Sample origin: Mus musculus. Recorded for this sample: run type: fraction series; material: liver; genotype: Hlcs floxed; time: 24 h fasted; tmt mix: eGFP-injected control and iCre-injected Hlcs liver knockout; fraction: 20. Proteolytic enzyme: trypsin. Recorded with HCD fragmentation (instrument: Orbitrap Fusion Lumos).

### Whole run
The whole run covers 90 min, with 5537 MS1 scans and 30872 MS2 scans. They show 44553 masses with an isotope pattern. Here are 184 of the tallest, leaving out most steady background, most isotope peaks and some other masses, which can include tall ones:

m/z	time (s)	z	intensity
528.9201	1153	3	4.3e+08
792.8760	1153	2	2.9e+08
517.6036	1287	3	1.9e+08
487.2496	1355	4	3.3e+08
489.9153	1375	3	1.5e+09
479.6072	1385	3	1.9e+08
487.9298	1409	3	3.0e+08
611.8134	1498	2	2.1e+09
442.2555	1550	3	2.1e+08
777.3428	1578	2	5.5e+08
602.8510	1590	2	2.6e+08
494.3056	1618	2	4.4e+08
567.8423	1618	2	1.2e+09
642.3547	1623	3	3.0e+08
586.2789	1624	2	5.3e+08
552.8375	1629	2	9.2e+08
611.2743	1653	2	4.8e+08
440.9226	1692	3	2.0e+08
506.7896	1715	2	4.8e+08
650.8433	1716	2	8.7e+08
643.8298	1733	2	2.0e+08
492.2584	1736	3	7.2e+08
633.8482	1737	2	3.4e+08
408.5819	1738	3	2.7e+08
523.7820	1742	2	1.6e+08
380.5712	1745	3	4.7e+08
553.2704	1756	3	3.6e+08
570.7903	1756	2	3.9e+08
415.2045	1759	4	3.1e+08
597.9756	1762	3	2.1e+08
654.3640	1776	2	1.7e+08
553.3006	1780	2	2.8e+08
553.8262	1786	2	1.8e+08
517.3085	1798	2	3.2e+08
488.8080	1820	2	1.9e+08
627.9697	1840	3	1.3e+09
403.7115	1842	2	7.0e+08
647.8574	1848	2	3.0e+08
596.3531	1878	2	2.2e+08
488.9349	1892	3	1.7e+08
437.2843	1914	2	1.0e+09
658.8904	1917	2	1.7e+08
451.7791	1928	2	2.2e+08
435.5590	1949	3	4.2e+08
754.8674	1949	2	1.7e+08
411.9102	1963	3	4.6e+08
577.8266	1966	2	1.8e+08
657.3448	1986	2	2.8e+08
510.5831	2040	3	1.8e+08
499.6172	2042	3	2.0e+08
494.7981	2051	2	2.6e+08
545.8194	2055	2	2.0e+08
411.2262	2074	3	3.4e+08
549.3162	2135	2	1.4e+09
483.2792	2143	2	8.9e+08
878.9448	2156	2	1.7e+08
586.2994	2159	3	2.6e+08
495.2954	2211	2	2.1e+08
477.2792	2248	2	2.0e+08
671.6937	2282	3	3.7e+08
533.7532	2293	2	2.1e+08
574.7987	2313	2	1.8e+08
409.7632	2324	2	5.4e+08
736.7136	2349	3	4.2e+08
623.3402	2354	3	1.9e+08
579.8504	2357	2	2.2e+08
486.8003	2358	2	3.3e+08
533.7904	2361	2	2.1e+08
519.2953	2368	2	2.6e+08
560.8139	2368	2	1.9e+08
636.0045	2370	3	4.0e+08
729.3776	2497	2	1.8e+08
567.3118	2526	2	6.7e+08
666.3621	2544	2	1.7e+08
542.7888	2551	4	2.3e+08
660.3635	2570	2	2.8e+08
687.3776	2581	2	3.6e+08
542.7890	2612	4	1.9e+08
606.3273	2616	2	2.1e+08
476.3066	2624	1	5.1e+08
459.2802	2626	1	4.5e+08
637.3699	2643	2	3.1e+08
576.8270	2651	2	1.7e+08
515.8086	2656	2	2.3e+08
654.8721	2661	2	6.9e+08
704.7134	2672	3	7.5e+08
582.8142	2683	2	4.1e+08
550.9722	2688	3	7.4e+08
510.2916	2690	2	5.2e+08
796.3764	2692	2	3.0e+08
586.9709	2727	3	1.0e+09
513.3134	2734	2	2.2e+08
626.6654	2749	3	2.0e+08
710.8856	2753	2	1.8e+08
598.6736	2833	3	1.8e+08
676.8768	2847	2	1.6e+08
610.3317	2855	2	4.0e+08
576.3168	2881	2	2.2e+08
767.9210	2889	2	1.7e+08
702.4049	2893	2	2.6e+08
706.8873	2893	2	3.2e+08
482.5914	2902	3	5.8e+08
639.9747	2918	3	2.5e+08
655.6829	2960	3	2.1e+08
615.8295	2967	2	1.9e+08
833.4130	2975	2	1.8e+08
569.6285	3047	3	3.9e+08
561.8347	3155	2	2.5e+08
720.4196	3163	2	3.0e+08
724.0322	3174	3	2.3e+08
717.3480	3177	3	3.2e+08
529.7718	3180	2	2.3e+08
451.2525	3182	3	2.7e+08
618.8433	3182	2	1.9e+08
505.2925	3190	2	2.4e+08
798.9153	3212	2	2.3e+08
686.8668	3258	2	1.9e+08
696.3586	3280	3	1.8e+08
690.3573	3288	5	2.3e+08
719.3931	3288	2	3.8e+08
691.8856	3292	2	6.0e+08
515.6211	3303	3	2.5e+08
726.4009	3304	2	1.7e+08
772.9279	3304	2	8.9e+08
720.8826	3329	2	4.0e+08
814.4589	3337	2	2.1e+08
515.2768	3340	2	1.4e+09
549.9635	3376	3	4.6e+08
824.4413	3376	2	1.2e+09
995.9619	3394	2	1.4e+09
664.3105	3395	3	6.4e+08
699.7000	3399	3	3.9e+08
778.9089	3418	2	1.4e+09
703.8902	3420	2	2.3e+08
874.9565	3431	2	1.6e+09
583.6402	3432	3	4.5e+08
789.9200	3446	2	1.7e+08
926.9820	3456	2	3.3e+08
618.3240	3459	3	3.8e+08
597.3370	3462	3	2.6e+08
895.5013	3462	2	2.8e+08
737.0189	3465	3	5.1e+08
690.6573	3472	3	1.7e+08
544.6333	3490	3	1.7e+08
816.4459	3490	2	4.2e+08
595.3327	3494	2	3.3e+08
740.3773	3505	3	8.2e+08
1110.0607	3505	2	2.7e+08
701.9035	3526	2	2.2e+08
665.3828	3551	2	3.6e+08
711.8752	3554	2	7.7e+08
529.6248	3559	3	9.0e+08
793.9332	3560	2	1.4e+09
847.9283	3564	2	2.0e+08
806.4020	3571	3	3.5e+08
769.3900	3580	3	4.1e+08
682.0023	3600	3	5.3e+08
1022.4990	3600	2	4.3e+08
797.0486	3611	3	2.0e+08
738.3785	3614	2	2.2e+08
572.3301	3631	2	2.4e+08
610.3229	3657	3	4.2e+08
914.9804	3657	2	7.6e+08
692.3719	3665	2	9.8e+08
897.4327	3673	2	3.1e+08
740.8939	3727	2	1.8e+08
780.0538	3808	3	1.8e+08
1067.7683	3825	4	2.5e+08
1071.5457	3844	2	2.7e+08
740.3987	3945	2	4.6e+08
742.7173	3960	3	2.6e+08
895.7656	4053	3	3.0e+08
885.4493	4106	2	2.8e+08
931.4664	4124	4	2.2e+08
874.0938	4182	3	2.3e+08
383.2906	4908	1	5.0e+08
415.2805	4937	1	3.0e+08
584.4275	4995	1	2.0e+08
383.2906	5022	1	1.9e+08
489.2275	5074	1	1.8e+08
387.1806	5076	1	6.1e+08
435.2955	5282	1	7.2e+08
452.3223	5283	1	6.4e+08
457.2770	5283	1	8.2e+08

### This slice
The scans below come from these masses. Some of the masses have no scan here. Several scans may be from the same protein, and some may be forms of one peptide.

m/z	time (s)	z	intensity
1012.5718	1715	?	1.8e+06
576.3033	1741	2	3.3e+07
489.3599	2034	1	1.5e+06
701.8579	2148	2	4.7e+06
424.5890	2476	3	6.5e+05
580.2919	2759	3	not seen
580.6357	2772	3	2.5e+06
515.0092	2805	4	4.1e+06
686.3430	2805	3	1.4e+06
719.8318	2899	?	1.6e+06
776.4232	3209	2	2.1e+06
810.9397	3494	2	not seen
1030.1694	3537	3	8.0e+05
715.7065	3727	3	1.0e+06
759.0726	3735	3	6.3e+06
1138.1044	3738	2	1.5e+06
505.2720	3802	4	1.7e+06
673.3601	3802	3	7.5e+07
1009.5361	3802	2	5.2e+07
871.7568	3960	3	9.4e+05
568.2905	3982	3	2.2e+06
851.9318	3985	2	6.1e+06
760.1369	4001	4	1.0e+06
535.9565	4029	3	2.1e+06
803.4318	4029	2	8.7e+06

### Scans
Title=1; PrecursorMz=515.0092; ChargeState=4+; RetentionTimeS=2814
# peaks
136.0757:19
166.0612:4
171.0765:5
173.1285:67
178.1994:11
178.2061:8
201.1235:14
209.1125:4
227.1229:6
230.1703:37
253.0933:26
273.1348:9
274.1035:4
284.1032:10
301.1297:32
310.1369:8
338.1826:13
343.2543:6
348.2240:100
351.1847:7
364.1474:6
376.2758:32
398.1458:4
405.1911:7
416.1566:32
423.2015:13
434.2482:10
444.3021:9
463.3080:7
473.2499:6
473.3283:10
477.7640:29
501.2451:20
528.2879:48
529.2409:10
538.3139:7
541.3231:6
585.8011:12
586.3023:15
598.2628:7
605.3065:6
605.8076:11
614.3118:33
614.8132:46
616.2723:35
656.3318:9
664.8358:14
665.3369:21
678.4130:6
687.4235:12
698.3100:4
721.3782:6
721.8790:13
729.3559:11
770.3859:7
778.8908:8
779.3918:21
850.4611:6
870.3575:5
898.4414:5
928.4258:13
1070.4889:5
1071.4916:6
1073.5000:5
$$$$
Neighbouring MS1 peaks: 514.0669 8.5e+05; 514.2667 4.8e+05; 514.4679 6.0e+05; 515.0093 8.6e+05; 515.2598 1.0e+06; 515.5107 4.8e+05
Fragment annotation: 136.0757 immonium Y, 173.1285 a2, 201.1235 b2, 230.1703 intact tag, 253.0933 int. HD, 273.1348 int. YH-28, 274.1035 int. TGD, 301.1297 int. YH, 348.2240 y3^2, 376.2758 y1, 416.1566 int. YHD, 434.2482 y5^2, 473.2499 a4, 477.7640 y6^2, 501.2451 b4, 528.2879 y7^2, 529.2409 int. LYHD, 585.8011 y8^2, 586.3023 y8^2 iso1, 598.2628 b5-18, 605.3065 y9-18^2, 614.3118 y9^2, 614.8132 y9^2 iso1, 616.2723 b5, 664.8358 y10^2, 665.3369 y10^2 iso1, 678.4130 y3-17, 721.3782 y11^2, 729.3559 b6, 778.8908 y12^2, 850.4611 y5-17
Assignment: SLYHDITGDTSGDYRK(+229.16)
Confidence in the match: very high, 99%
Protein: Annexin A11 (Anxa11, P97384)

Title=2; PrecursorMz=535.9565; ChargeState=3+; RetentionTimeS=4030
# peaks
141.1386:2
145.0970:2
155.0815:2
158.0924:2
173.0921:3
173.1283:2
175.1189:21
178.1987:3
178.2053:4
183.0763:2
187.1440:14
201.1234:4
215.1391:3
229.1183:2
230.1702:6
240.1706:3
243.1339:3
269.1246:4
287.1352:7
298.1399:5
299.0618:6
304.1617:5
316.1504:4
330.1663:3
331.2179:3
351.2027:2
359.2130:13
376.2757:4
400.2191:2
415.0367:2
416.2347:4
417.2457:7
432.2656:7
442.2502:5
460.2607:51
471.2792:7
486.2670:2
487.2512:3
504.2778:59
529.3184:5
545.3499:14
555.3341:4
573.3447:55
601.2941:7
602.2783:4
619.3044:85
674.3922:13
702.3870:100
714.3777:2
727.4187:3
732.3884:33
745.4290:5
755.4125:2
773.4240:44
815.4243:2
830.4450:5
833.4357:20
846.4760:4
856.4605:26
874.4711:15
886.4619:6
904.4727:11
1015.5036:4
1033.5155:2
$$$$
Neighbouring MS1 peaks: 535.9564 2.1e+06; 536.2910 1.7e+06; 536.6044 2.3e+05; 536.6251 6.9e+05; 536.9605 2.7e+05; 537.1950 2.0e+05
Fragment annotation: 145.0970 int. AT-28, 155.0815 int. AT-18, 158.0924 y1-17, 173.0921 int. AT, 173.1283 int. SL-28, 175.1189 y1, 187.1440 int. TL-28, 201.1234 int. SL, 215.1391 int. TL, 229.1183 int. LD, 230.1702 intact tag, 243.1339 int. LE, 287.1352 y2-17, 298.1399 int. LDS-18, 304.1617 y2, 316.1504 int. LDS, 330.1663 int. TLD, 331.2179 a1, 359.2130 b1, 400.2191 y3-17, 417.2457 y3, 432.2656 a2, 442.2502 b2-18, 460.2607 b2, 486.2670 y4-18, 487.2512 y4-17, 504.2778 y4, 545.3499 a3, 555.3341 b3-18, 573.3447 b3, 601.2941 y5-18, 602.2783 y5-17, 619.3044 y5, 674.3922 a4, 702.3870 b4, 714.3777 y6-18, 732.3884 y6, 745.4290 a5, 755.4125 b5-18, 773.4240 b5, 815.4243 y7-18, 833.4357 y7, 846.4760 a6, 856.4605 b6-18, 874.4711 b6, 886.4619 y8-18, 904.4727 y8, 1015.5036 y9-18, 1033.5155 y9
Assignment: (+229.16)-ETLEATLDSLER
Confidence in the match: very high, 99%
Protein: Methyltransferase like 27 (Mettl27, Q8BGM4)

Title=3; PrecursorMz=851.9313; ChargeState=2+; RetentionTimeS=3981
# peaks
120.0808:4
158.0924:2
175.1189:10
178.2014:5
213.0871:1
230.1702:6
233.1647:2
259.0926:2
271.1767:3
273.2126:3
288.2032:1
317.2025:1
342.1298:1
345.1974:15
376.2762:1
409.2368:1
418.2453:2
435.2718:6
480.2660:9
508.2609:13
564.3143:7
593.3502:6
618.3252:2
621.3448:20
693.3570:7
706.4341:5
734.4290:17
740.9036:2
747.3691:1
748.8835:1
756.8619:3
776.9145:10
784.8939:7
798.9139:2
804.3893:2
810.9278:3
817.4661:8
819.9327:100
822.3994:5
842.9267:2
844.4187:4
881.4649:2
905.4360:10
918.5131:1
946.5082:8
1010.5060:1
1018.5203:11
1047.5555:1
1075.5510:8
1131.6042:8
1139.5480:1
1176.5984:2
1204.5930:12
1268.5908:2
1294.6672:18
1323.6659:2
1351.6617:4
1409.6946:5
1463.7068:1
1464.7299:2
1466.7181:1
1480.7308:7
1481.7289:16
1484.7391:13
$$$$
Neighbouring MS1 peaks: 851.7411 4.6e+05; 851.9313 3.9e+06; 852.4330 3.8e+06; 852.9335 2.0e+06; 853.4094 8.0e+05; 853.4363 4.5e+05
Fragment annotation: 120.0808 immonium F, 158.0924 y1-17, 175.1189 y1, 230.1702 intact tag, 271.1767 y2-17, 288.2032 y2, 317.2025 a1, 345.1974 b1, 418.2453 y3-17, 435.2718 y3, 480.2660 a2, 508.2609 b2, 564.3143 y4, 593.3502 a3, 621.3448 b3, 693.3570 y5, 706.4341 a4, 734.4290 b4, 804.3893 y6-18, 817.4661 b5-64, 819.9327 precursor-64^2, 822.3994 y6, 842.9267 precursor-18^2, 881.4649 b5, 905.4360 y7-64, 946.5082 b6-64, 1010.5060 b6, 1018.5203 y8-64, 1075.5510 b7-64, 1131.6042 y9-64, 1139.5480 b7, 1204.5930 b8-64, 1268.5908 b8, 1294.6672 y10-64, 1351.6617 b9-64
Assignment: (+229.16)-DYLLM(+15.99)EEEFIR
Confidence in the match: very high, 99%
Protein: 26S proteasome regulatory subunit 4 (Psmc1, P62192)

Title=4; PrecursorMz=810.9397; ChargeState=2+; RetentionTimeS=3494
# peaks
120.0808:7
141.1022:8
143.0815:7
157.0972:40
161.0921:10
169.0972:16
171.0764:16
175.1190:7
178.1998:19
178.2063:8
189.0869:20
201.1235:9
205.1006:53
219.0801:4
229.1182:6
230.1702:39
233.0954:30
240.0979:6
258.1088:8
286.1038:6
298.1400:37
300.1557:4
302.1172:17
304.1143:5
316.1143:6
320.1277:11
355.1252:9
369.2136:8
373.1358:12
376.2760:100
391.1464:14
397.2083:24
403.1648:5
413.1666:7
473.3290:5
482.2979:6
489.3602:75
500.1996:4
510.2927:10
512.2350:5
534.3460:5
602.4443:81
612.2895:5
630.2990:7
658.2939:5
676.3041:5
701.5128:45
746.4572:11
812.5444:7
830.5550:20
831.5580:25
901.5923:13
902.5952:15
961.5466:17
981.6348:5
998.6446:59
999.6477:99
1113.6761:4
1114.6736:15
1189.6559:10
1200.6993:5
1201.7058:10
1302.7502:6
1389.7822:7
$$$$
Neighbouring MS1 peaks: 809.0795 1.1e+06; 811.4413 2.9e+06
Fragment annotation: 141.1022 int. PA-28, 161.0921 int. ST-28, 169.0972 int. PA, 171.0764 int. ST-18, 189.0869 int. ST, 201.1235 int. EV-28, 205.1006 a2, 219.0801 int. MS, 229.1182 int. EV, 230.1702 intact tag, 233.0954 b2, 286.1038 int. TSD-18, 298.1400 int. PAE, 300.1557 int. AEV, 302.1172 b3-18, 304.1143 int. TSD, 320.1277 b3, 376.2760 y1, 391.1464 int. STSD, 397.2083 int. PAEV, 403.1648 b4-18, 413.1666 int. DPAE, 489.3602 y2, 510.2927 int. PAEVL, 602.4443 y3, 701.5128 y4, 812.5444 y5-18, 830.5550 y5, 901.5923 y6, 998.6446 y7, 1113.6761 y8, 1200.6993 y9
Assignment: TMSTSDPAEVLIK(+229.16)
Confidence in the match: very high, 99%
Protein: Protein LYRIC (Mtdh, Q80WJ7)

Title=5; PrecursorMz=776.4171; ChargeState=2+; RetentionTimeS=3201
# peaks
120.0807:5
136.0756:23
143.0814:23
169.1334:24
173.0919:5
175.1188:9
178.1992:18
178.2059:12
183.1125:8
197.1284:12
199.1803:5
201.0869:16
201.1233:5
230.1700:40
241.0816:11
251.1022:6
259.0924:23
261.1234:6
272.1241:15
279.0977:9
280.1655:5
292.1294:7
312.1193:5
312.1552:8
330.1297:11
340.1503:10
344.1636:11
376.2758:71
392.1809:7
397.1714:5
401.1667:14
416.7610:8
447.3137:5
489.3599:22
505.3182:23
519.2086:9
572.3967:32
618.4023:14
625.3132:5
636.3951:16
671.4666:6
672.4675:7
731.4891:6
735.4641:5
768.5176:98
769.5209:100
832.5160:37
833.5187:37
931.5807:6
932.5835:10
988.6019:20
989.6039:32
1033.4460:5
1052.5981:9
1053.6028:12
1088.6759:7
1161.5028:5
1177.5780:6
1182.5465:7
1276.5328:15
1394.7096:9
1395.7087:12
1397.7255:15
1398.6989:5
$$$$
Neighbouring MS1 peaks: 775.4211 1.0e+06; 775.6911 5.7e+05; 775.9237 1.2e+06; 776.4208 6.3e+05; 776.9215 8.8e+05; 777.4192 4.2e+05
Fragment annotation: 136.0756 immonium Y, 143.0814 b2, 230.1700 intact tag, 272.1241 b3, 312.1193 int. AEE-18, 330.1297 int. AEE, 344.1636 int. PVM(+15.99), 376.2758 y1, 401.1667 b4, 489.3599 y2, 572.3967 y3-64, 636.3951 y3, 671.4666 y4-64, 735.4641 y4, 768.5176 y5-64, 832.5160 y5, 833.5187 y5 iso1, 931.5807 y6-64, 988.6019 y7-64, 1052.5981 y7, 1053.6028 y7 iso1
Assignment: AAEEVGYPVM(+15.99)IK(+229.16)
Confidence in the match: very high, 99%
Protein: Acetyl-CoA carboxylase 1 (Acaca, Q5SWU9)

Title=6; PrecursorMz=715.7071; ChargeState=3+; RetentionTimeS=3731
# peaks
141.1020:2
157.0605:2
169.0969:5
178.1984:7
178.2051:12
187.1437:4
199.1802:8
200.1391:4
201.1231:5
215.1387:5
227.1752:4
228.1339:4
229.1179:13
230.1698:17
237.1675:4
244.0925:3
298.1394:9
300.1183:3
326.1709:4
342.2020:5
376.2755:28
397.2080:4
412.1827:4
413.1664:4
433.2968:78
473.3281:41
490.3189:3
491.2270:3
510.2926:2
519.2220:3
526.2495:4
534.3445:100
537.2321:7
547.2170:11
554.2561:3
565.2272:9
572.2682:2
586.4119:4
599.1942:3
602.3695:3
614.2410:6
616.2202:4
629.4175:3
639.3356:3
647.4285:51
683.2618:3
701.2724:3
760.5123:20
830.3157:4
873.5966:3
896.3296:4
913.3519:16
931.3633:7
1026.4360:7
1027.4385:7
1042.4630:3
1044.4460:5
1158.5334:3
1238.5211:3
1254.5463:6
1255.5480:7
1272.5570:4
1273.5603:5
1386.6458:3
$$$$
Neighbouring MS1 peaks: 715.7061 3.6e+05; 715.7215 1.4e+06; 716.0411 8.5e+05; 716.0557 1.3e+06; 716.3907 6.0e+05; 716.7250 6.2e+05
Fragment annotation: 200.1391 a2, 228.1339 b2, 230.1698 intact tag, 237.1675 y2^2, 376.2755 y1, 473.3281 y2, 554.2561 b5-18, 572.2682 b5, 586.4119 y3
Assignment: NLENTIQETNEC(+57.02)LLPK(+229.16)
Confidence in the match: moderate, 70%
Protein: Biogenesis of lysosome-related organelles complex 1 subunit 5 (Bloc1s5, Q8R015), if the peptide is right

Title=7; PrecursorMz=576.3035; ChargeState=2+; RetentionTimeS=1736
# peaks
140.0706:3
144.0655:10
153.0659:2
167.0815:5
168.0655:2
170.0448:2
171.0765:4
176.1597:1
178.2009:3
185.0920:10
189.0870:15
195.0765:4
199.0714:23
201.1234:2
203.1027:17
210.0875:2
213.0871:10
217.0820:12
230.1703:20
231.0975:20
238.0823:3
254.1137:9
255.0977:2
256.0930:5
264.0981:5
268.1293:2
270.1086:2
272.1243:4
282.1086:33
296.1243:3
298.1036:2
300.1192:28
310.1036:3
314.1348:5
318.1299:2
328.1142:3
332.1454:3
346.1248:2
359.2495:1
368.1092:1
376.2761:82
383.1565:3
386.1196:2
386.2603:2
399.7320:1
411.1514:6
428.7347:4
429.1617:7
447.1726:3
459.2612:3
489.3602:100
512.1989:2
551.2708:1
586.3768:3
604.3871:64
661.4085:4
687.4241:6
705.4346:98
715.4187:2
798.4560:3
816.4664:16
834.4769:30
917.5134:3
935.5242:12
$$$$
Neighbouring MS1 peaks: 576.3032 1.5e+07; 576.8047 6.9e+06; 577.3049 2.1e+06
Fragment annotation: 185.0920 int. TT-18, 189.0870 a2, 199.0714 b2-18, 203.1027 int. TT, 213.0871 int. TE-18, 217.0820 b2, 230.1703 intact tag, 231.0975 int. TE, 300.1192 b3-18, 314.1348 int. TTE-18, 318.1299 b3, 328.1142 int. ETD-18, 332.1454 int. TTE, 346.1248 int. ETD, 359.2495 y1-17, 376.2761 y1, 429.1617 b4-18, 447.1726 b4, 459.2612 y6-18^2, 489.3602 y2, 586.3768 y3-18, 604.3871 y3, 687.4241 y4-18, 705.4346 y4, 816.4664 y5-18, 834.4769 y5, 917.5134 y6-18, 935.5242 y6
Assignment: DTTETDLK(+229.16)
Confidence in the match: very high, 99%
Protein: von Willebrand factor A domain-containing protein 8 (Vwa8, Q8CC88)

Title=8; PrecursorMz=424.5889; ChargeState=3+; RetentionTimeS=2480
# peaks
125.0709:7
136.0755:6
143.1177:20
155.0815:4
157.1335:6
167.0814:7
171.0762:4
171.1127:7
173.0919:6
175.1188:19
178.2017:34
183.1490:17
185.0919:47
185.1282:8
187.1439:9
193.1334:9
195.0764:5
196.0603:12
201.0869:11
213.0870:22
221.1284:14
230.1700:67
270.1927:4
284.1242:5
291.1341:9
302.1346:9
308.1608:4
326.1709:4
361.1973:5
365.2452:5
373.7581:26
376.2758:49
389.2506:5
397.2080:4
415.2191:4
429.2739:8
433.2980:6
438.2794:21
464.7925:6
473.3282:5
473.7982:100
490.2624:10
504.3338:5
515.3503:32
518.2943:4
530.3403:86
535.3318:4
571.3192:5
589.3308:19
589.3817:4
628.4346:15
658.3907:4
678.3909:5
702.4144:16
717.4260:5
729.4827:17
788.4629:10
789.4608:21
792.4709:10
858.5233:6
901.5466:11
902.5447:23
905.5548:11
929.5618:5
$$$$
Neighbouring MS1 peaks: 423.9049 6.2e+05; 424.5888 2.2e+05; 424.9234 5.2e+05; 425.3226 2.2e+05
Fragment annotation: 157.1335 int. LA-28, 173.0919 int. AE-28, 185.0919 a2, 185.1282 int. LA, 195.0764 b2-18, 201.0869 int. AE, 213.0870 b2, 230.1700 intact tag, 270.1927 int. IR, 284.1242 int. AET-18, 302.1346 int. AET, 308.1608 b3-18, 326.1709 b3, 365.2452 y4-17^2, 373.7581 y4^2, 376.2758 y1, 397.2080 b4, 415.2191 int. LAET, 429.2739 y5-18^2, 438.2794 y5^2, 464.7925 y6-18^2, 473.7982 y6^2, 515.3503 y2-17, 530.3403 y7^2, 628.4346 y3-17, 729.4827 y4-17, 858.5233 y5-17, 929.5618 y6-17
Assignment: DPLAETIRK(+229.16)
Confidence in the match: very high, 99%
Protein: Murinoglobulin-2 (Mug2, P28666)

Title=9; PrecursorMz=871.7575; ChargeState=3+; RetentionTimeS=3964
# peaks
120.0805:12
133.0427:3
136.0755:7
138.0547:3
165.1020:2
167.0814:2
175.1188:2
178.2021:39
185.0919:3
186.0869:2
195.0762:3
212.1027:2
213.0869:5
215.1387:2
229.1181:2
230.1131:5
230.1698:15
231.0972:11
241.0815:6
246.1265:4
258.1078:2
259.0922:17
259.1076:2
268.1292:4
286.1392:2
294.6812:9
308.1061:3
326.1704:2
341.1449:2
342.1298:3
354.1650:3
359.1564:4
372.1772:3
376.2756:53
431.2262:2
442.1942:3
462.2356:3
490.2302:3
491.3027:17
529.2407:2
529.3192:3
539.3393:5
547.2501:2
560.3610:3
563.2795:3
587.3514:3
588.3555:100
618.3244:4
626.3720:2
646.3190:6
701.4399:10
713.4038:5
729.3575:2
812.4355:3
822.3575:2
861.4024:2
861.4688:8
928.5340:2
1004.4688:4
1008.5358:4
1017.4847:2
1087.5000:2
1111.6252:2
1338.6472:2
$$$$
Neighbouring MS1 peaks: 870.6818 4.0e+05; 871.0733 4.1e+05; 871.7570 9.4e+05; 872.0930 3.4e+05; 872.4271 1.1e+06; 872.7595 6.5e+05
Fragment annotation: 120.0805 immonium F, 133.0427 immonium C(cam), 167.0814 int. PS-18, 185.0919 int. PS, 212.1027 int. TQ-18, 213.0869 int. PD, 230.1131 int. TQ, 230.1698 intact tag, 231.0972 a2, 241.0815 b2-18, 258.1078 int. QE, 259.0922 b2, 268.1292 int. PST-18, 286.1392 int. PST, 294.6812 y3^2, 308.1061 int. FC(+57.02), 326.1704 int. IPD, 341.1449 int. TQE-18, 354.1650 b3-18, 359.1564 int. TQE, 372.1772 b3, 376.2756 y1, 490.2302 int. PSTGF, 491.3027 y2, 547.2501 int. PSTGFG, 588.3555 y3, 701.4399 y4, 861.4024 b8, 861.4688 y5, 1008.5358 y6, 1017.4847 b10
Assignment: EELPSTGFGVTQETEFC(+57.02)IPDK(+229.16)
Confidence in the match: very high, 99%
Protein: von Willebrand factor A domain-containing protein 8 (Vwa8, Q8CC88)

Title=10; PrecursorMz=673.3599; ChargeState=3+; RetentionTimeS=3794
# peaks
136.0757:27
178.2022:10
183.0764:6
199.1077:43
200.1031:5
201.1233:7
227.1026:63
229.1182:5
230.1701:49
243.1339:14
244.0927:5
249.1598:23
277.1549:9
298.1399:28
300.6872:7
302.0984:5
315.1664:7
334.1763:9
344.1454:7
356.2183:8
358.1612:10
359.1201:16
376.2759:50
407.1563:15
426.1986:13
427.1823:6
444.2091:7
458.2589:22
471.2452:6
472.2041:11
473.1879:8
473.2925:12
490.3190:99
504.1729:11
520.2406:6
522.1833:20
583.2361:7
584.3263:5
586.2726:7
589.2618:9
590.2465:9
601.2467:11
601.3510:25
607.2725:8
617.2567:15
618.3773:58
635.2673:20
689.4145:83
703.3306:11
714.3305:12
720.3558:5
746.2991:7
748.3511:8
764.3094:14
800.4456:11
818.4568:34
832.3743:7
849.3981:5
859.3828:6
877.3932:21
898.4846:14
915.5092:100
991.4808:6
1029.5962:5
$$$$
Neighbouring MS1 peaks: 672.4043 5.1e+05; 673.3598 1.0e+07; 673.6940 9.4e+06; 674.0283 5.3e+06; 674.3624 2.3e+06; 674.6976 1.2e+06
Fragment annotation: 136.0757 immonium Y, 199.1077 int. PE-28, 200.1031 int. AQ, 201.1233 int. DI-28, 227.1026 int. PE, 229.1182 int. DI, 230.1701 intact tag, 243.1339 int. IE, 244.0927 int. GAD, 249.1598 a2, 277.1549 b2, 298.1399 int. PEA, 302.0984 int. ADD, 334.1763 b3, 344.1454 int. DDI, 356.2183 int. IEL, 358.1612 int. DIE, 359.1201 int. GADD, 376.2759 y1, 407.1563 int. YGAD, 426.1986 int. PEAQ, 458.2589 y6^2, 471.2452 int. DIEL, 473.1879 int. DDIE, 473.2925 y2-17, 490.3190 y2, 520.2406 b5, 601.3510 y3-17, 607.2725 a6, 617.2567 b6-18, 618.3773 y3, 635.2673 b6, 689.4145 y4, 720.3558 a7, 748.3511 b7, 800.4456 y5-18, 818.4568 y5, 849.3981 a8, 859.3828 b8-18, 877.3932 b8, 898.4846 y6-17, 915.5092 y6
Assignment: IYGADDIELLPEAQNK(+229.16)
Confidence in the match: very high, 99%
Protein: C-1-tetrahydrofolate synthase, cytoplasmic (Mthfd1, Q922D8)

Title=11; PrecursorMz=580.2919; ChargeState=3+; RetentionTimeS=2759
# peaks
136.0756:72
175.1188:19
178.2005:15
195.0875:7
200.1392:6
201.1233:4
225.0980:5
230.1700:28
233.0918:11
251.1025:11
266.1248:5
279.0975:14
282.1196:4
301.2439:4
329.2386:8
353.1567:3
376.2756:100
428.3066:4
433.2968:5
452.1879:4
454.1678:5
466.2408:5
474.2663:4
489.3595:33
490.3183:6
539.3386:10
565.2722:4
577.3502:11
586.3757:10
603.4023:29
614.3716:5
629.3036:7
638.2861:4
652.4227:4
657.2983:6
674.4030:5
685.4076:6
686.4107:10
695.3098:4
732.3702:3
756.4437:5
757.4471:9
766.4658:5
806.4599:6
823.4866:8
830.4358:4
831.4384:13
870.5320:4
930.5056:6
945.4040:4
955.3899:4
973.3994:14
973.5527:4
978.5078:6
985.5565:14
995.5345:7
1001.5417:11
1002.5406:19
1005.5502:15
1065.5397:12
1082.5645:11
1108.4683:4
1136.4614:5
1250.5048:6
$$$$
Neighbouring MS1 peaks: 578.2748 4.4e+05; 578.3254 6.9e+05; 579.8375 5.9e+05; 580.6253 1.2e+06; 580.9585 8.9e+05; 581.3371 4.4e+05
Fragment annotation: 136.0756 immonium Y, 195.0875 int. GH, 225.0980 int. HS, 230.1700 intact tag, 251.1025 a2, 266.1248 int. AGH, 279.0975 b2, 282.1196 int. GHS, 353.1567 int. AGHS, 376.2756 y1, 489.3595 y2, 586.3757 y3-17, 603.4023 y3, 629.3036 a6, 657.2983 b6, 766.4658 y4, 806.4599 y5-17, 823.4866 y5, 945.4040 a10, 955.3899 b10-18, 973.3994 b10, 978.5078 y7-17, 995.5345 y7, 1065.5397 y8-17, 1082.5645 y8, 1108.4683 a11, 1136.4614 b11, 1250.5048 b12
Assignment: YDIAGHSGDGYNIK(+229.16)
Confidence in the match: very high, 99%
Protein: von Willebrand factor A domain-containing protein 8 (Vwa8, Q8CC88)

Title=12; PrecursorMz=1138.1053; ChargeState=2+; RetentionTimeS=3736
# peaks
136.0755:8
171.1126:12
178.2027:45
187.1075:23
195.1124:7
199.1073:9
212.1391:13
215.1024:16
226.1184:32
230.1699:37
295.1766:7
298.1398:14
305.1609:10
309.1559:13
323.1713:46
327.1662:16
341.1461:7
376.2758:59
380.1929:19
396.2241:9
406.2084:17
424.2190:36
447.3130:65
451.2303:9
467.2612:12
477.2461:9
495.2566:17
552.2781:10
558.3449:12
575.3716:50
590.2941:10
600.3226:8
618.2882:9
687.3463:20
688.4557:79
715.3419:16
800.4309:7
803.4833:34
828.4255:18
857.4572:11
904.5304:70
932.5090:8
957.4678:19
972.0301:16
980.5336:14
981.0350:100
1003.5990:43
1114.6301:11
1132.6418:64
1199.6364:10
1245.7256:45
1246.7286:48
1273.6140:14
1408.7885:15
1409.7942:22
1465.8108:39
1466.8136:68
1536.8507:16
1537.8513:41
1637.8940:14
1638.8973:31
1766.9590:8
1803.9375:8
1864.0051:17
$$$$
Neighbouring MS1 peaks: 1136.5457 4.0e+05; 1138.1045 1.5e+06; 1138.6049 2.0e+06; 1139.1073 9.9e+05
Fragment annotation: 136.0755 immonium Y, 171.1126 int. TP-28, 187.1075 a2, 195.1124 int. PP, 199.1073 int. TP, 215.1024 b2, 226.1184 int. PQ, 230.1699 intact tag, 298.1398 b3-18, 309.1559 int. PQT-18, 323.1713 int. PPQ, 327.1662 int. PQT, 376.2758 y1, 424.2190 int. TPPQ, 447.3130 y2, 495.2566 int. PPQTA, 552.2781 int. PPQTAG, 558.3449 y3-17, 575.3716 y3, 618.2882 int. PQTAGY, 688.4557 y4, 803.4833 y5, 904.5304 y6, 980.5336 y16^2, 1003.5990 y7, 1114.6301 y8-18, 1132.6418 y8, 1245.7256 y9, 1246.7286 y9 iso1, 1408.7885 y10, 1409.7942 y10 iso1, 1465.8108 y11, 1466.8136 y11 iso1, 1536.8507 y12, 1637.8940 y13
Assignment: DVTPPQTAGYIEVTDLQAK(+229.16)
Confidence in the match: very high, 99%
Protein: von Willebrand factor A domain-containing protein 8 (Vwa8, Q8CC88)

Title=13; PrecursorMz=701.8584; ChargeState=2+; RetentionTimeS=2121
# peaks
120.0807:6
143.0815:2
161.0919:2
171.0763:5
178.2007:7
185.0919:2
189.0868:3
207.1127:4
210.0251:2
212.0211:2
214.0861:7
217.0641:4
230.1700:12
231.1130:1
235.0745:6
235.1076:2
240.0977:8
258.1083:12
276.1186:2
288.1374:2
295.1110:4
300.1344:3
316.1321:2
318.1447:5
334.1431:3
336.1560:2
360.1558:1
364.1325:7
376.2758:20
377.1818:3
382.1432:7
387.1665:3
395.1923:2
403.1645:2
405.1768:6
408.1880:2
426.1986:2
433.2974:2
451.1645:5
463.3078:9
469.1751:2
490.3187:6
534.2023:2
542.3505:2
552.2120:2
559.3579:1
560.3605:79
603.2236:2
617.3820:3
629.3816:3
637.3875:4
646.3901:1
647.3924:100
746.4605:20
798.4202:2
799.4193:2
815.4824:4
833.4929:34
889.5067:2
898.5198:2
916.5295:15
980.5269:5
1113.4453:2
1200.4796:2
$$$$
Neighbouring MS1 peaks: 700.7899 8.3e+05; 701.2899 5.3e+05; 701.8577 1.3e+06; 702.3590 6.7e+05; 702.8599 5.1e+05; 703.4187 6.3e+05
Fragment annotation: 120.0807 immonium F, 161.0919 a2, 171.0763 b2-18, 185.0919 int. SP, 189.0868 b2, 207.1127 int. SF-28, 217.0641 int. M(+15.99)S-18, 230.1700 intact tag, 235.0745 int. M(+15.99)S, 235.1076 int. SF, 258.1083 b3-18, 276.1186 b3, 295.1110 int. FM(+15.99), 316.1321 int. M(+15.99)SV-18, 318.1447 int. TSF-18, 334.1431 int. M(+15.99)SV, 336.1560 int. TSF, 364.1325 int. SFM(+15.99)-18, 376.2758 y1, 382.1432 int. SFM(+15.99), 405.1768 b4-18, 463.3078 y2, 469.1751 int. SFM(+15.99)S, 542.3505 y3-18, 552.2120 b5-18, 560.3605 y3, 629.3816 y4-18, 647.3924 y4, 746.4605 y5, 815.4824 y6-18, 833.4929 y6, 916.5295 y7-64, 980.5269 y7
Assignment: STSFM(+15.99)SVSPSK(+229.16)
Confidence in the match: very high, 99%
Protein: DEP domain-containing mTOR-interacting protein (Deptor, Q570Y9)

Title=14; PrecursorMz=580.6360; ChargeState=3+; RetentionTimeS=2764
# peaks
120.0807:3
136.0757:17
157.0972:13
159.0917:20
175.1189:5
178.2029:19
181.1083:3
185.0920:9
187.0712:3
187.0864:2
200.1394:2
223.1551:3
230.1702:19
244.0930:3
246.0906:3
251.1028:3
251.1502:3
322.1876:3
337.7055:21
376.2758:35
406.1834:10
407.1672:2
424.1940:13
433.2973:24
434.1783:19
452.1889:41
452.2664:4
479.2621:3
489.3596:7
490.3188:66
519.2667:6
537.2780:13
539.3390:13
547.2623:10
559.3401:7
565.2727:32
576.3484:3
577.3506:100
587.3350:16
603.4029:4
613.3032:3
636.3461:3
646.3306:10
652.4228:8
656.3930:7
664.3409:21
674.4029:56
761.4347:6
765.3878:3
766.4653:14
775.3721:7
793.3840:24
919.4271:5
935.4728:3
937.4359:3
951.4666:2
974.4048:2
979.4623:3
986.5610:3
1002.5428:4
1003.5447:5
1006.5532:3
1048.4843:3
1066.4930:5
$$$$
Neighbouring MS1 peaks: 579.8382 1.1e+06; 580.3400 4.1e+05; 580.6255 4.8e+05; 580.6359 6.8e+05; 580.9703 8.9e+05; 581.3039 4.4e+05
Fragment annotation: 157.0972 int. SP-28, 159.0917 immonium W, 185.0920 int. SP, 223.1551 int. HI-28, 230.1702 intact tag, 244.0930 b2, 251.1502 int. HI, 322.1876 int. AHI, 337.7055 y5^2, 376.2758 y1, 424.1940 a4, 433.2973 y2, 434.1783 b4-18, 452.1889 b4, 479.2621 int. HIVE, 490.3188 y3, 537.2780 a5, 547.2623 b5-18, 559.3401 y4-18, 565.2727 b5, 577.3506 y4, 636.3461 y10-17^2, 646.3306 b6-18, 656.3930 y5-18, 664.3409 b6, 674.4029 y5, 761.4347 y6, 765.3878 a7, 775.3721 b7-18, 793.3840 b7, 951.4666 a8, 979.4623 b8, 1048.4843 b9-18, 1066.4930 b9
Assignment: ENAHIVEWSPSGGK(+229.16)
Confidence in the match: very high, 99%
Protein: p21-activated protein kinase-interacting protein 1 (Pak1ip1, Q9DCE5)

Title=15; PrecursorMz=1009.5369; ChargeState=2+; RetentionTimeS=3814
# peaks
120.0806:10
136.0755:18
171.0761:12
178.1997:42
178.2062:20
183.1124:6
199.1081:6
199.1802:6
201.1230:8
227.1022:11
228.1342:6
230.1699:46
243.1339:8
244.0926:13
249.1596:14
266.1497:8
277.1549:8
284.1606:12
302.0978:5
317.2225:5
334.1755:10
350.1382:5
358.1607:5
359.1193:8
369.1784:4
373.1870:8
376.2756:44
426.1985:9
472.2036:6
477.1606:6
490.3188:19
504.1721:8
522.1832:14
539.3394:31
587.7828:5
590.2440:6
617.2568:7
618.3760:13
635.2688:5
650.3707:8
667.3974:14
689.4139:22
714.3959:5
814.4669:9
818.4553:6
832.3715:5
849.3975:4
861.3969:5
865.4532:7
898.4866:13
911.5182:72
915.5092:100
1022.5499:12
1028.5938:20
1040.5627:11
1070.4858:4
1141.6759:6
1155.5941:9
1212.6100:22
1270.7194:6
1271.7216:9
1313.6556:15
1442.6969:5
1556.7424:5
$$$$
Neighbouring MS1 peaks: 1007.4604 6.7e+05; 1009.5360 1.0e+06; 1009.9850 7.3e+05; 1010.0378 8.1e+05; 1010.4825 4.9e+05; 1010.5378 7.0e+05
Same neutral mass as scan 10, in a different charge state and at about the same time. Shared peaks include scan 10's b3, b6, y1, y2, y3, y4, y5 and y6.
Fragment annotation: 136.0755 immonium Y, 230.1699 intact tag, 244.0926 int. GAD, 249.1596 a2, 277.1549 b2, 302.0978 int. ADD, 334.1755 b3, 358.1607 int. DIE, 359.1193 int. GADD, 376.2756 y1, 426.1985 int. PEAQ, 490.3188 y2, 617.2568 b6-18, 618.3760 y3, 635.2688 b6, 689.4139 y4, 818.4553 y5, 898.4866 y6-17, 915.5092 y6, 1028.5938 y7, 1141.6759 y8, 1270.7194 y9
Assignment: IYGADDIELLPEAQNK(+229.16)
Confidence in the match: very high, 99%
Protein: C-1-tetrahydrofolate synthase, cytoplasmic (Mthfd1, Q922D8)

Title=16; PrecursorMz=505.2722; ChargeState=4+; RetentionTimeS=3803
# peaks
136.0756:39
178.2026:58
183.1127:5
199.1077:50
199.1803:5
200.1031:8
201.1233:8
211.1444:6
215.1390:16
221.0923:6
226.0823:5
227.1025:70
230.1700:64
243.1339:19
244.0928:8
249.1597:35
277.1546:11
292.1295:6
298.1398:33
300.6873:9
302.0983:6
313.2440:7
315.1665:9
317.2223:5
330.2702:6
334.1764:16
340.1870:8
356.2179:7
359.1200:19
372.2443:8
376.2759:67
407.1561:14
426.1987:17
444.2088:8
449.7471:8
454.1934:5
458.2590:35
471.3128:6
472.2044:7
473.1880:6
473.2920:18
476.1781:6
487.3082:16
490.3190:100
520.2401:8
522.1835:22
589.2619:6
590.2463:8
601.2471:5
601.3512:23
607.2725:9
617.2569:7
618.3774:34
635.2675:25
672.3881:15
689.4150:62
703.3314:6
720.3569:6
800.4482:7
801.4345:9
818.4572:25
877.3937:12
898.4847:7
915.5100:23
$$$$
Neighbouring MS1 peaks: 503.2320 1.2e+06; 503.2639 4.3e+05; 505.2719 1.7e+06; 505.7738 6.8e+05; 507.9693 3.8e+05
Same neutral mass as scan 15, at another charge and at about the same time. Recurring here: that scan's b3, b6, y1, y2, y3, y4, y5 and y6.
Fragment annotation: 136.0756 immonium Y, 199.1077 int. PE-28, 200.1031 int. AQ, 211.1444 int. LP, 215.1390 int. IE-28, 221.0923 int. YG, 227.1025 int. PE, 230.1700 intact tag, 243.1339 int. IE, 244.0928 int. GAD, 249.1597 a2, 277.1546 b2, 292.1295 int. YGA, 298.1398 int. PEA, 302.0983 int. ADD, 334.1764 b3, 340.1870 int. LPE, 356.2179 int. IEL, 359.1200 int. GADD, 376.2759 y1, 407.1561 int. YGAD, 426.1987 int. PEAQ, 449.7471 y6-17^2, 458.2590 y6^2, 473.1880 int. DDIE, 473.2920 y2-17, 490.3190 y2, 520.2401 b5, 601.3512 y3-17, 607.2725 a6, 617.2569 b6-18, 618.3774 y3, 635.2675 b6, 672.3881 y4-17, 689.4150 y4, 800.4482 y5-18, 801.4345 y5-17, 818.4572 y5, 877.3937 b8, 898.4847 y6-17, 915.5100 y6
Assignment: IYGADDIELLPEAQNK(+229.16)
Confidence in the match: very high, 99%
Protein: C-1-tetrahydrofolate synthase, cytoplasmic (Mthfd1, Q922D8)

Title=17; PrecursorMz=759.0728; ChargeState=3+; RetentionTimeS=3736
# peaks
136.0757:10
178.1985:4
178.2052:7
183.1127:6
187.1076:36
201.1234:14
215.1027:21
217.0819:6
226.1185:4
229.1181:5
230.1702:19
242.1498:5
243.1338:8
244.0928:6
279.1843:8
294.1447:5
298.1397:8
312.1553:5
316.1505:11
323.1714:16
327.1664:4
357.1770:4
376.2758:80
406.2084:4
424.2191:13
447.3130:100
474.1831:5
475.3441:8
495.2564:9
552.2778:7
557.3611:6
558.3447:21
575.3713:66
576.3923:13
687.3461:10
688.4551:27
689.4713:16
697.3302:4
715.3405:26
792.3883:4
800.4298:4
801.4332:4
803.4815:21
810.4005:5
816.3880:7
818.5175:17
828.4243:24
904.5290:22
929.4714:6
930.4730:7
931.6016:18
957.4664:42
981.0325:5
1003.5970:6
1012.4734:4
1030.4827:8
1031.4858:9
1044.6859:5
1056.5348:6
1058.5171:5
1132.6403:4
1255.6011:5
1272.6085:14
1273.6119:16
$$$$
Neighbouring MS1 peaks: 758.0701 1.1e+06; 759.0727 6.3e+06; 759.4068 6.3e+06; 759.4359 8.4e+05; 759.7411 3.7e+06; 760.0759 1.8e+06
Same neutral mass as scan 12, in a different charge state and at about the same time. The peaks in common include scan 12's y1, y2, y3, y4, y5, y6, y7 and y8.
Fragment annotation: 136.0757 immonium Y, 183.1127 int. VT-18, 187.1076 a2, 201.1234 int. VT, 215.1027 b2, 217.0819 int. TD, 226.1185 int. PQ, 229.1181 int. EV, 230.1702 intact tag, 242.1498 int. LQ, 243.1338 int. IE, 298.1397 b3-18, 316.1505 b3, 323.1714 int. PPQ, 327.1664 int. PQT, 357.1770 int. DLQ, 376.2758 y1, 424.2191 int. TPPQ, 447.3130 y2, 495.2564 int. PPQTA, 552.2778 int. PPQTAG, 557.3611 y3-18, 558.3447 y3-17, 575.3713 y3, 688.4551 y4, 792.3883 b8-18, 803.4815 y5, 810.4005 b8, 904.5290 y6, 1003.5970 y7, 1012.4734 b10-18, 1030.4827 b10, 1031.4858 b10 iso1, 1132.6403 y8, 1272.6085 b12, 1273.6119 b12 iso1
Assignment: DVTPPQTAGYIEVTDLQAK(+229.16)
Confidence in the match: very high, 99%
Protein: von Willebrand factor A domain-containing protein 8 (Vwa8, Q8CC88)

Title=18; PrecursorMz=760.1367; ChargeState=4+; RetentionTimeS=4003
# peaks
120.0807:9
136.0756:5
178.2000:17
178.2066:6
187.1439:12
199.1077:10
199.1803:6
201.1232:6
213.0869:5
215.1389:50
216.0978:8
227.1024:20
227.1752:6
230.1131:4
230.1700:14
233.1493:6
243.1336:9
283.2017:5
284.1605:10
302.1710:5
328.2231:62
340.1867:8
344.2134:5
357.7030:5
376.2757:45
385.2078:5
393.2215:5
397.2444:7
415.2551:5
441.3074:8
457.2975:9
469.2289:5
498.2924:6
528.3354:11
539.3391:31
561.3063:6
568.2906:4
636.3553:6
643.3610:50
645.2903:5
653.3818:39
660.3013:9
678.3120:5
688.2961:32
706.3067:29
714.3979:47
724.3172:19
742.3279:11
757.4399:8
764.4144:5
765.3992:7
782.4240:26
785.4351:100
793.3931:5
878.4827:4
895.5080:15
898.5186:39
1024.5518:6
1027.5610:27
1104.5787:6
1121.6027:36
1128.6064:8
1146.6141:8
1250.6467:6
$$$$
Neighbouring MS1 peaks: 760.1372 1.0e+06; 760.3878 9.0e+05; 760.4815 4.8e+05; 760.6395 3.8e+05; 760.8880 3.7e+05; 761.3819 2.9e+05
Fragment annotation: 136.0756 immonium Y, 199.1077 int. EP-28, 201.1232 int. SL, 215.1389 int. IE-28, 216.0978 int. TN, 227.1024 int. EP, 230.1700 intact tag, 243.1336 int. IE, 340.1867 int. LEP, 344.2134 b1, 376.2757 y1, 385.2078 int. AAIE, 457.2975 b2, 469.2289 int. LEPE, 528.3354 b3, 539.3391 y2, 561.3063 y7^2, 636.3553 y3-17, 643.3610 b4, 653.3818 y3, 714.3979 b5, 757.4399 a6, 764.4144 y4-18, 765.3992 y4-17, 782.4240 y4, 785.4351 b6, 878.4827 y5-17, 895.5080 y5, 898.5186 b7, 1024.5518 y6, 1027.5610 b8, 1104.5787 y7-17, 1121.6027 y7, 1128.6064 b9, 1250.6467 y8
Assignment: (+229.16)-NLADAAIETNTEDSLEPELENYK(+229.16)
Confidence in the match: very high, 99%
Protein: von Willebrand factor A domain-containing protein 8 (Vwa8, Q8CC88)

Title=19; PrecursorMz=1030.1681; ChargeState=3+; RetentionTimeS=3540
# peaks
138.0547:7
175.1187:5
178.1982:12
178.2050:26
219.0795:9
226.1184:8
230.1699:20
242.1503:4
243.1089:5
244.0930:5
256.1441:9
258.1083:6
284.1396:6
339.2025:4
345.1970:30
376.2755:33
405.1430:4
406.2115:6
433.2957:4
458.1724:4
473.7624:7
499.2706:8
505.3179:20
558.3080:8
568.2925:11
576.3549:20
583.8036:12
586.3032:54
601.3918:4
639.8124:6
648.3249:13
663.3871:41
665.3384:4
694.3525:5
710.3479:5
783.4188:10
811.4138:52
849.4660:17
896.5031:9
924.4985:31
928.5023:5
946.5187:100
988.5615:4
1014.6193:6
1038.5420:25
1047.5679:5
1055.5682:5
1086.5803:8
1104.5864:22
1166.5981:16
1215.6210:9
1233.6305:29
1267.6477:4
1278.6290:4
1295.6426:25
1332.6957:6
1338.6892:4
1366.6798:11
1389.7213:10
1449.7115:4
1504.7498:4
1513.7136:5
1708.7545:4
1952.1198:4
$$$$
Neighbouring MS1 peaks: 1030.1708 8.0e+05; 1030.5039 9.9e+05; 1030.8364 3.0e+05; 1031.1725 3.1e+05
Fragment annotation: 219.0795 int. AM(+15.99), 226.1184 int. PQ, 230.1699 intact tag, 242.1503 int. QL, 243.1089 int. NQ, 244.0930 int. ADG, 256.1441 int. PW-28, 258.1083 int. QE, 284.1396 int. PW, 339.2025 int. PQL, 345.1970 b1, 376.2755 y1, 405.1430 int. AM(+15.99)AD, 473.7624 y6^2, 499.2706 b3, 505.3179 y2, 558.3080 a4, 568.2925 b4-18, 576.3549 y3, 586.3032 b4, 663.3871 y4, 665.3384 b5-18, 710.3479 int. PQLNQE, 783.4188 a6, 811.4138 b6, 849.4660 y5, 896.5031 a7, 924.4985 b7, 928.5023 y6-18, 946.5187 y6, 1038.5420 b8, 1047.5679 y7, 1086.5803 y8-18, 1104.5864 y8, 1166.5981 b9, 1215.6210 y9-18, 1233.6305 y9, 1267.6477 a10, 1295.6426 b10, 1332.6957 y10, 1338.6892 a11, 1366.6798 b11, 1389.7213 y11, 1449.7115 b12-64, 1504.7498 y12, 1513.7136 b12
Assignment: (+229.16)-DPGSPQLNQEAM(+15.99)ADGVEGTPWSAEK(+229.16)
Confidence in the match: very high, 99%
Protein: CapZ-interacting protein (Rcsd1, Q3UZA1)

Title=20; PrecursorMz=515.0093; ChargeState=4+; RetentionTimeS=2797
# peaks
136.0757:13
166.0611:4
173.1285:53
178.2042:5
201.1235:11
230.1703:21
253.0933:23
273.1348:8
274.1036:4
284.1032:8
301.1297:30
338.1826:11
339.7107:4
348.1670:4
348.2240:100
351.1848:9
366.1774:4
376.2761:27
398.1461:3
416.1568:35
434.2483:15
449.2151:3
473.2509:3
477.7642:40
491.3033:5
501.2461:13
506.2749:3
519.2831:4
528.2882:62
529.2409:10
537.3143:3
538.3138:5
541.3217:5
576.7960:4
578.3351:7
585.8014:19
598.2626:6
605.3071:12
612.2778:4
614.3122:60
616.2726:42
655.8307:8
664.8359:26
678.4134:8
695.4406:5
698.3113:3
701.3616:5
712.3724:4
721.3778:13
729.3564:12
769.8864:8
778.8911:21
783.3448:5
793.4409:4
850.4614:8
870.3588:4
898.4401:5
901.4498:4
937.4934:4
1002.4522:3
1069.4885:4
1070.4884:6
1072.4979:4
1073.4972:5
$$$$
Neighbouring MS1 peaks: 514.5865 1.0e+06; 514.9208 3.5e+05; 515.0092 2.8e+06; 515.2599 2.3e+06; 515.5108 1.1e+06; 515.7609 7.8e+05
Same precursor as scan 1 and at about the same time. The peaks in common include that scan's y5^2, y6^2, y7^2, y8^2, y9^2, y10^2, y11^2 and y12^2.
Fragment annotation: 136.0757 immonium Y, 173.1285 a2, 201.1235 b2, 230.1703 intact tag, 253.0933 int. HD, 273.1348 int. YH-28, 274.1036 int. TGD, 301.1297 int. YH, 339.7107 y3-17^2, 348.2240 y3^2, 366.1774 int. HDI, 376.2761 y1, 416.1568 int. YHD, 434.2483 y5^2, 473.2509 a4, 477.7642 y6^2, 501.2461 b4, 519.2831 y7-18^2, 528.2882 y7^2, 529.2409 int. LYHD, 576.7960 y8-18^2, 585.8014 y8^2, 598.2626 b5-18, 605.3071 y9-18^2, 614.3122 y9^2, 616.2726 b5, 655.8307 y10-18^2, 664.8359 y10^2, 678.4134 y3-17, 695.4406 y3, 701.3616 a6, 712.3724 y11-18^2, 721.3778 y11^2, 729.3564 b6, 769.8864 y12-18^2, 778.8911 y12^2, 793.4409 y4-17, 850.4614 y5-17, 937.4934 y6-17, 1002.4522 b9
Assignment: SLYHDITGDTSGDYRK(+229.16)
Confidence in the match: very high, 99%
Protein: Annexin A11 (Anxa11, P97384)

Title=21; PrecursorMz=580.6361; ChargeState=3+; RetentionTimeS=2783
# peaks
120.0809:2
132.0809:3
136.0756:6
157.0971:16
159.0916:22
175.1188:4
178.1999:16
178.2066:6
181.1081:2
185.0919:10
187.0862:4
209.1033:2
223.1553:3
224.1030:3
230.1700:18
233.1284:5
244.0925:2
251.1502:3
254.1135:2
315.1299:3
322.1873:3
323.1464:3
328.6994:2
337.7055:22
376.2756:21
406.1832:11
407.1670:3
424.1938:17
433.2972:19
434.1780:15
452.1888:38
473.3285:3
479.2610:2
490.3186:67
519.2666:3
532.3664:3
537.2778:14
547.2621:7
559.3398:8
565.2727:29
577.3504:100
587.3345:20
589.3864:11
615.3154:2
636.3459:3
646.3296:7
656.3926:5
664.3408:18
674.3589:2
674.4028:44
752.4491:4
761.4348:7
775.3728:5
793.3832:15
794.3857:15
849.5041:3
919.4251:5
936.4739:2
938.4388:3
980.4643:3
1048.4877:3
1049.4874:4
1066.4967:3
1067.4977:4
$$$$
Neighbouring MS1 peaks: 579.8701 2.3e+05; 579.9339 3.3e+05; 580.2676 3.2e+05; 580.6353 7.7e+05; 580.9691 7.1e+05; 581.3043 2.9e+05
Same precursor as scan 14 and at about the same time. Recurring here: that scan's b9, y1, y2, y3, y4, y5, y5^2 and y6.
Fragment annotation: 157.0971 int. SP-28, 159.0916 immonium W, 181.1081 int. AH-28, 185.0919 int. SP, 209.1033 int. AH, 223.1553 int. HI-28, 230.1700 intact tag, 244.0925 b2, 251.1502 int. HI, 315.1299 b3, 322.1873 int. AHI, 323.1464 int. NAH, 328.6994 y5-18^2, 337.7055 y5^2, 376.2756 y1, 424.1938 a4, 433.2972 y2, 434.1780 b4-18, 452.1888 b4, 479.2610 int. HIVE, 490.3186 y3, 537.2778 a5, 547.2621 b5-18, 559.3398 y4-18, 565.2727 b5, 577.3504 y4, 636.3459 y10-17^2, 646.3296 b6-18, 656.3926 y5-18, 664.3408 b6, 674.4028 y5, 761.4348 y6, 775.3728 b7-18, 793.3832 b7, 794.3857 b7 iso1, 1048.4877 b9-18, 1066.4967 b9
Assignment: ENAHIVEWSPSGGK(+229.16)
Confidence in the match: very high, 99%
Protein: p21-activated protein kinase-interacting protein 1 (Pak1ip1, Q9DCE5)

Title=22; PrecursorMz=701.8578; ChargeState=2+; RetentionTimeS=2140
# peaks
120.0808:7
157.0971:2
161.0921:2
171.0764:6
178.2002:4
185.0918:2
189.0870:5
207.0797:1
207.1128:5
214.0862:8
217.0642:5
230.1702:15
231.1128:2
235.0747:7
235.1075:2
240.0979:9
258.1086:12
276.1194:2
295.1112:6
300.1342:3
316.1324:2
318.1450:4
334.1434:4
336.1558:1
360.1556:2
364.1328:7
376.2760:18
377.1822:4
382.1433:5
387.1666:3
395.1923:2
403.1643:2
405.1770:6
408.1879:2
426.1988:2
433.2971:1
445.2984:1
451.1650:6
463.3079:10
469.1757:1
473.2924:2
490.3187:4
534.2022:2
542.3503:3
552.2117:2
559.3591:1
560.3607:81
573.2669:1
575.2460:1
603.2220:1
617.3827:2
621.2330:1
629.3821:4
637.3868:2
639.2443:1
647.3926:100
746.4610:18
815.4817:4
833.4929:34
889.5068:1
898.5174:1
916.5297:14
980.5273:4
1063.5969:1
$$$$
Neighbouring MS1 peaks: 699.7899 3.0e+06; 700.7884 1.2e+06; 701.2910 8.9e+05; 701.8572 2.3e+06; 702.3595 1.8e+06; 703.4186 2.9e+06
Same precursor as scan 13 and at about the same time. Recurring here: that scan's b3, y1, y2, y3, y4, y5, y6 and y7.
Fragment annotation: 120.0808 immonium F, 157.0971 int. SP-28, 161.0921 a2, 171.0764 b2-18, 185.0918 int. SP, 189.0870 b2, 207.0797 int. M(+15.99)S-28, 207.1128 int. SF-28, 217.0642 int. M(+15.99)S-18, 230.1702 intact tag, 235.0747 int. M(+15.99)S, 235.1075 int. SF, 258.1086 b3-18, 276.1194 b3, 295.1112 int. FM(+15.99), 316.1324 int. M(+15.99)SV-18, 318.1450 int. TSF-18, 334.1434 int. M(+15.99)SV, 336.1558 int. TSF, 364.1328 int. SFM(+15.99)-18, 376.2760 y1, 382.1433 int. SFM(+15.99), 405.1770 b4-18, 445.2984 y2-18, 463.3079 y2, 469.1757 int. SFM(+15.99)S, 542.3503 y3-18, 552.2117 b5-18, 560.3607 y3, 629.3821 y4-18, 639.2443 b6-18, 647.3926 y4, 746.4610 y5, 815.4817 y6-18, 833.4929 y6, 916.5297 y7-64, 980.5273 y7, 1063.5969 y8-64
Assignment: STSFM(+15.99)SVSPSK(+229.16)
Confidence in the match: very high, 99%
Protein: DEP domain-containing mTOR-interacting protein (Deptor, Q570Y9)

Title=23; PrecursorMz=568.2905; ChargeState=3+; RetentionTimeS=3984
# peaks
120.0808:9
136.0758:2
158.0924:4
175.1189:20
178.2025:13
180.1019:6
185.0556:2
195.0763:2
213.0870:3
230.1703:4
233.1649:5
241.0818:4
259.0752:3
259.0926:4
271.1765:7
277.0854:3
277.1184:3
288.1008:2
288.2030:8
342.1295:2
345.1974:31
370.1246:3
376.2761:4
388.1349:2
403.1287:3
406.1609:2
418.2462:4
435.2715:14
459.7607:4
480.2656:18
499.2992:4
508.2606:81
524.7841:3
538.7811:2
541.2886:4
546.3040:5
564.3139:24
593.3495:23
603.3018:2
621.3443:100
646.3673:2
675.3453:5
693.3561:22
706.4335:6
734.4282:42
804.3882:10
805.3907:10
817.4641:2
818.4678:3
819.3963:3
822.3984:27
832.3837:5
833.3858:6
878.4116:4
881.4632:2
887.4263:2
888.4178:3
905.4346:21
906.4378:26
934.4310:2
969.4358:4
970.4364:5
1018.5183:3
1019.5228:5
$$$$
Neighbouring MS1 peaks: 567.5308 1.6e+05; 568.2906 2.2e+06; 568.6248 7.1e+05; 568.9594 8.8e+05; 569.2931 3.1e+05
Same neutral mass as scan 3, in a different charge state and at about the same time. The peaks in common include that scan's b4, b5, y1, y2, y3, y4, y5 and y6.
Fragment annotation: 120.0808 immonium F, 136.0758 immonium Y, 158.0924 y1-17, 175.1189 y1, 230.1703 intact tag, 241.0818 int. EE-18, 259.0752 int. M(+15.99)E-18, 259.0926 int. EE, 271.1765 y2-17, 277.0854 int. M(+15.99)E, 277.1184 int. EF, 288.2030 y2, 345.1974 b1, 370.1246 int. EEE-18, 388.1349 int. EEE, 406.1609 int. EEF, 418.2462 y3-17, 435.2715 y3, 480.2656 a2, 508.2606 b2, 546.3040 y4-18, 564.3139 y4, 593.3495 a3, 621.3443 b3, 675.3453 y5-18, 693.3561 y5, 706.4335 a4, 734.4282 b4, 804.3882 y6-18, 805.3907 y6-18 iso1, 817.4641 b5-64, 822.3984 y6, 881.4632 b5, 905.4346 y7-64, 969.4358 y7, 1018.5183 y8-64
Assignment: (+229.16)-DYLLM(+15.99)EEEFIR
Confidence in the match: very high, 99%
Protein: 26S proteasome regulatory subunit 4 (Psmc1, P62192)

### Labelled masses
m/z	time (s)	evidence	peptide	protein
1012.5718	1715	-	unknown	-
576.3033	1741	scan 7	DTTETDLK(+229.16)	Vwa8
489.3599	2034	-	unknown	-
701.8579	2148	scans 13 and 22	STSFM(+15.99)SVSPSK(+229.16)	Deptor
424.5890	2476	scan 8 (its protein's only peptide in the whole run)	DPLAETIRK(+229.16)	Mug2 (rests on one peptide)
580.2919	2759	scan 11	YDIAGHSGDGYNIK(+229.16)	Vwa8
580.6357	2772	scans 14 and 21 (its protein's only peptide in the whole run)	ENAHIVEWSPSGGK(+229.16)	Pak1ip1 (rests on one peptide)
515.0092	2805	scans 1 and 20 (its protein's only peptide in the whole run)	SLYHDITGDTSGDYRK(+229.16)	Anxa11 (rests on one peptide)
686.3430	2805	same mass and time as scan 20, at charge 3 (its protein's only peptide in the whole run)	SLYHDITGDTSGDYRK(+229.16)	Anxa11 (rests on one peptide)
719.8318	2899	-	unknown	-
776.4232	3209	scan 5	AAEEVGYPVM(+15.99)IK(+229.16)	Acaca
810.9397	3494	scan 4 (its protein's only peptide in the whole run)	TMSTSDPAEVLIK(+229.16)	Mtdh (rests on one peptide)
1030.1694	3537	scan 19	(+229.16)-DPGSPQLNQEAM(+15.99)ADGVEGTPWSAEK(+229.16)	Rcsd1
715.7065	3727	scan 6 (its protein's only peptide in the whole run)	NLENTIQETNEC(+57.02)LLPK(+229.16) (uncertain)	Bloc1s5, if the peptide is right (rests on one peptide)
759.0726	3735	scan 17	DVTPPQTAGYIEVTDLQAK(+229.16)	Vwa8
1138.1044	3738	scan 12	DVTPPQTAGYIEVTDLQAK(+229.16)	Vwa8
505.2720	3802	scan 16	IYGADDIELLPEAQNK(+229.16)	Mthfd1
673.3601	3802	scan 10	IYGADDIELLPEAQNK(+229.16)	Mthfd1
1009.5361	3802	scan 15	IYGADDIELLPEAQNK(+229.16)	Mthfd1
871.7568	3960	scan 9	EELPSTGFGVTQETEFC(+57.02)IPDK(+229.16)	Vwa8
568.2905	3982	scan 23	(+229.16)-DYLLM(+15.99)EEEFIR	Psmc1
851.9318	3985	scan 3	(+229.16)-DYLLM(+15.99)EEEFIR	Psmc1
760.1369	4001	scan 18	(+229.16)-NLADAAIETNTEDSLEPELENYK(+229.16)	Vwa8
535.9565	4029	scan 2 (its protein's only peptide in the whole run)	(+229.16)-ETLEATLDSLER	Mettl27 (rests on one peptide)
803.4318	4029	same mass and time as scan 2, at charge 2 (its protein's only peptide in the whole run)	(+229.16)-ETLEATLDSLER	Mettl27 (rests on one peptide)

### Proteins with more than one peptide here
- Scans 7, 9, 11, 12, 17 and 18: 5 peptides of von Willebrand factor A domain-containing protein 8 (Vwa8, Q8CC88). These scans cover residues 138-145, 700-722, 1313-1333, 1442-1460 and 1758-1771 of its 1905 residues.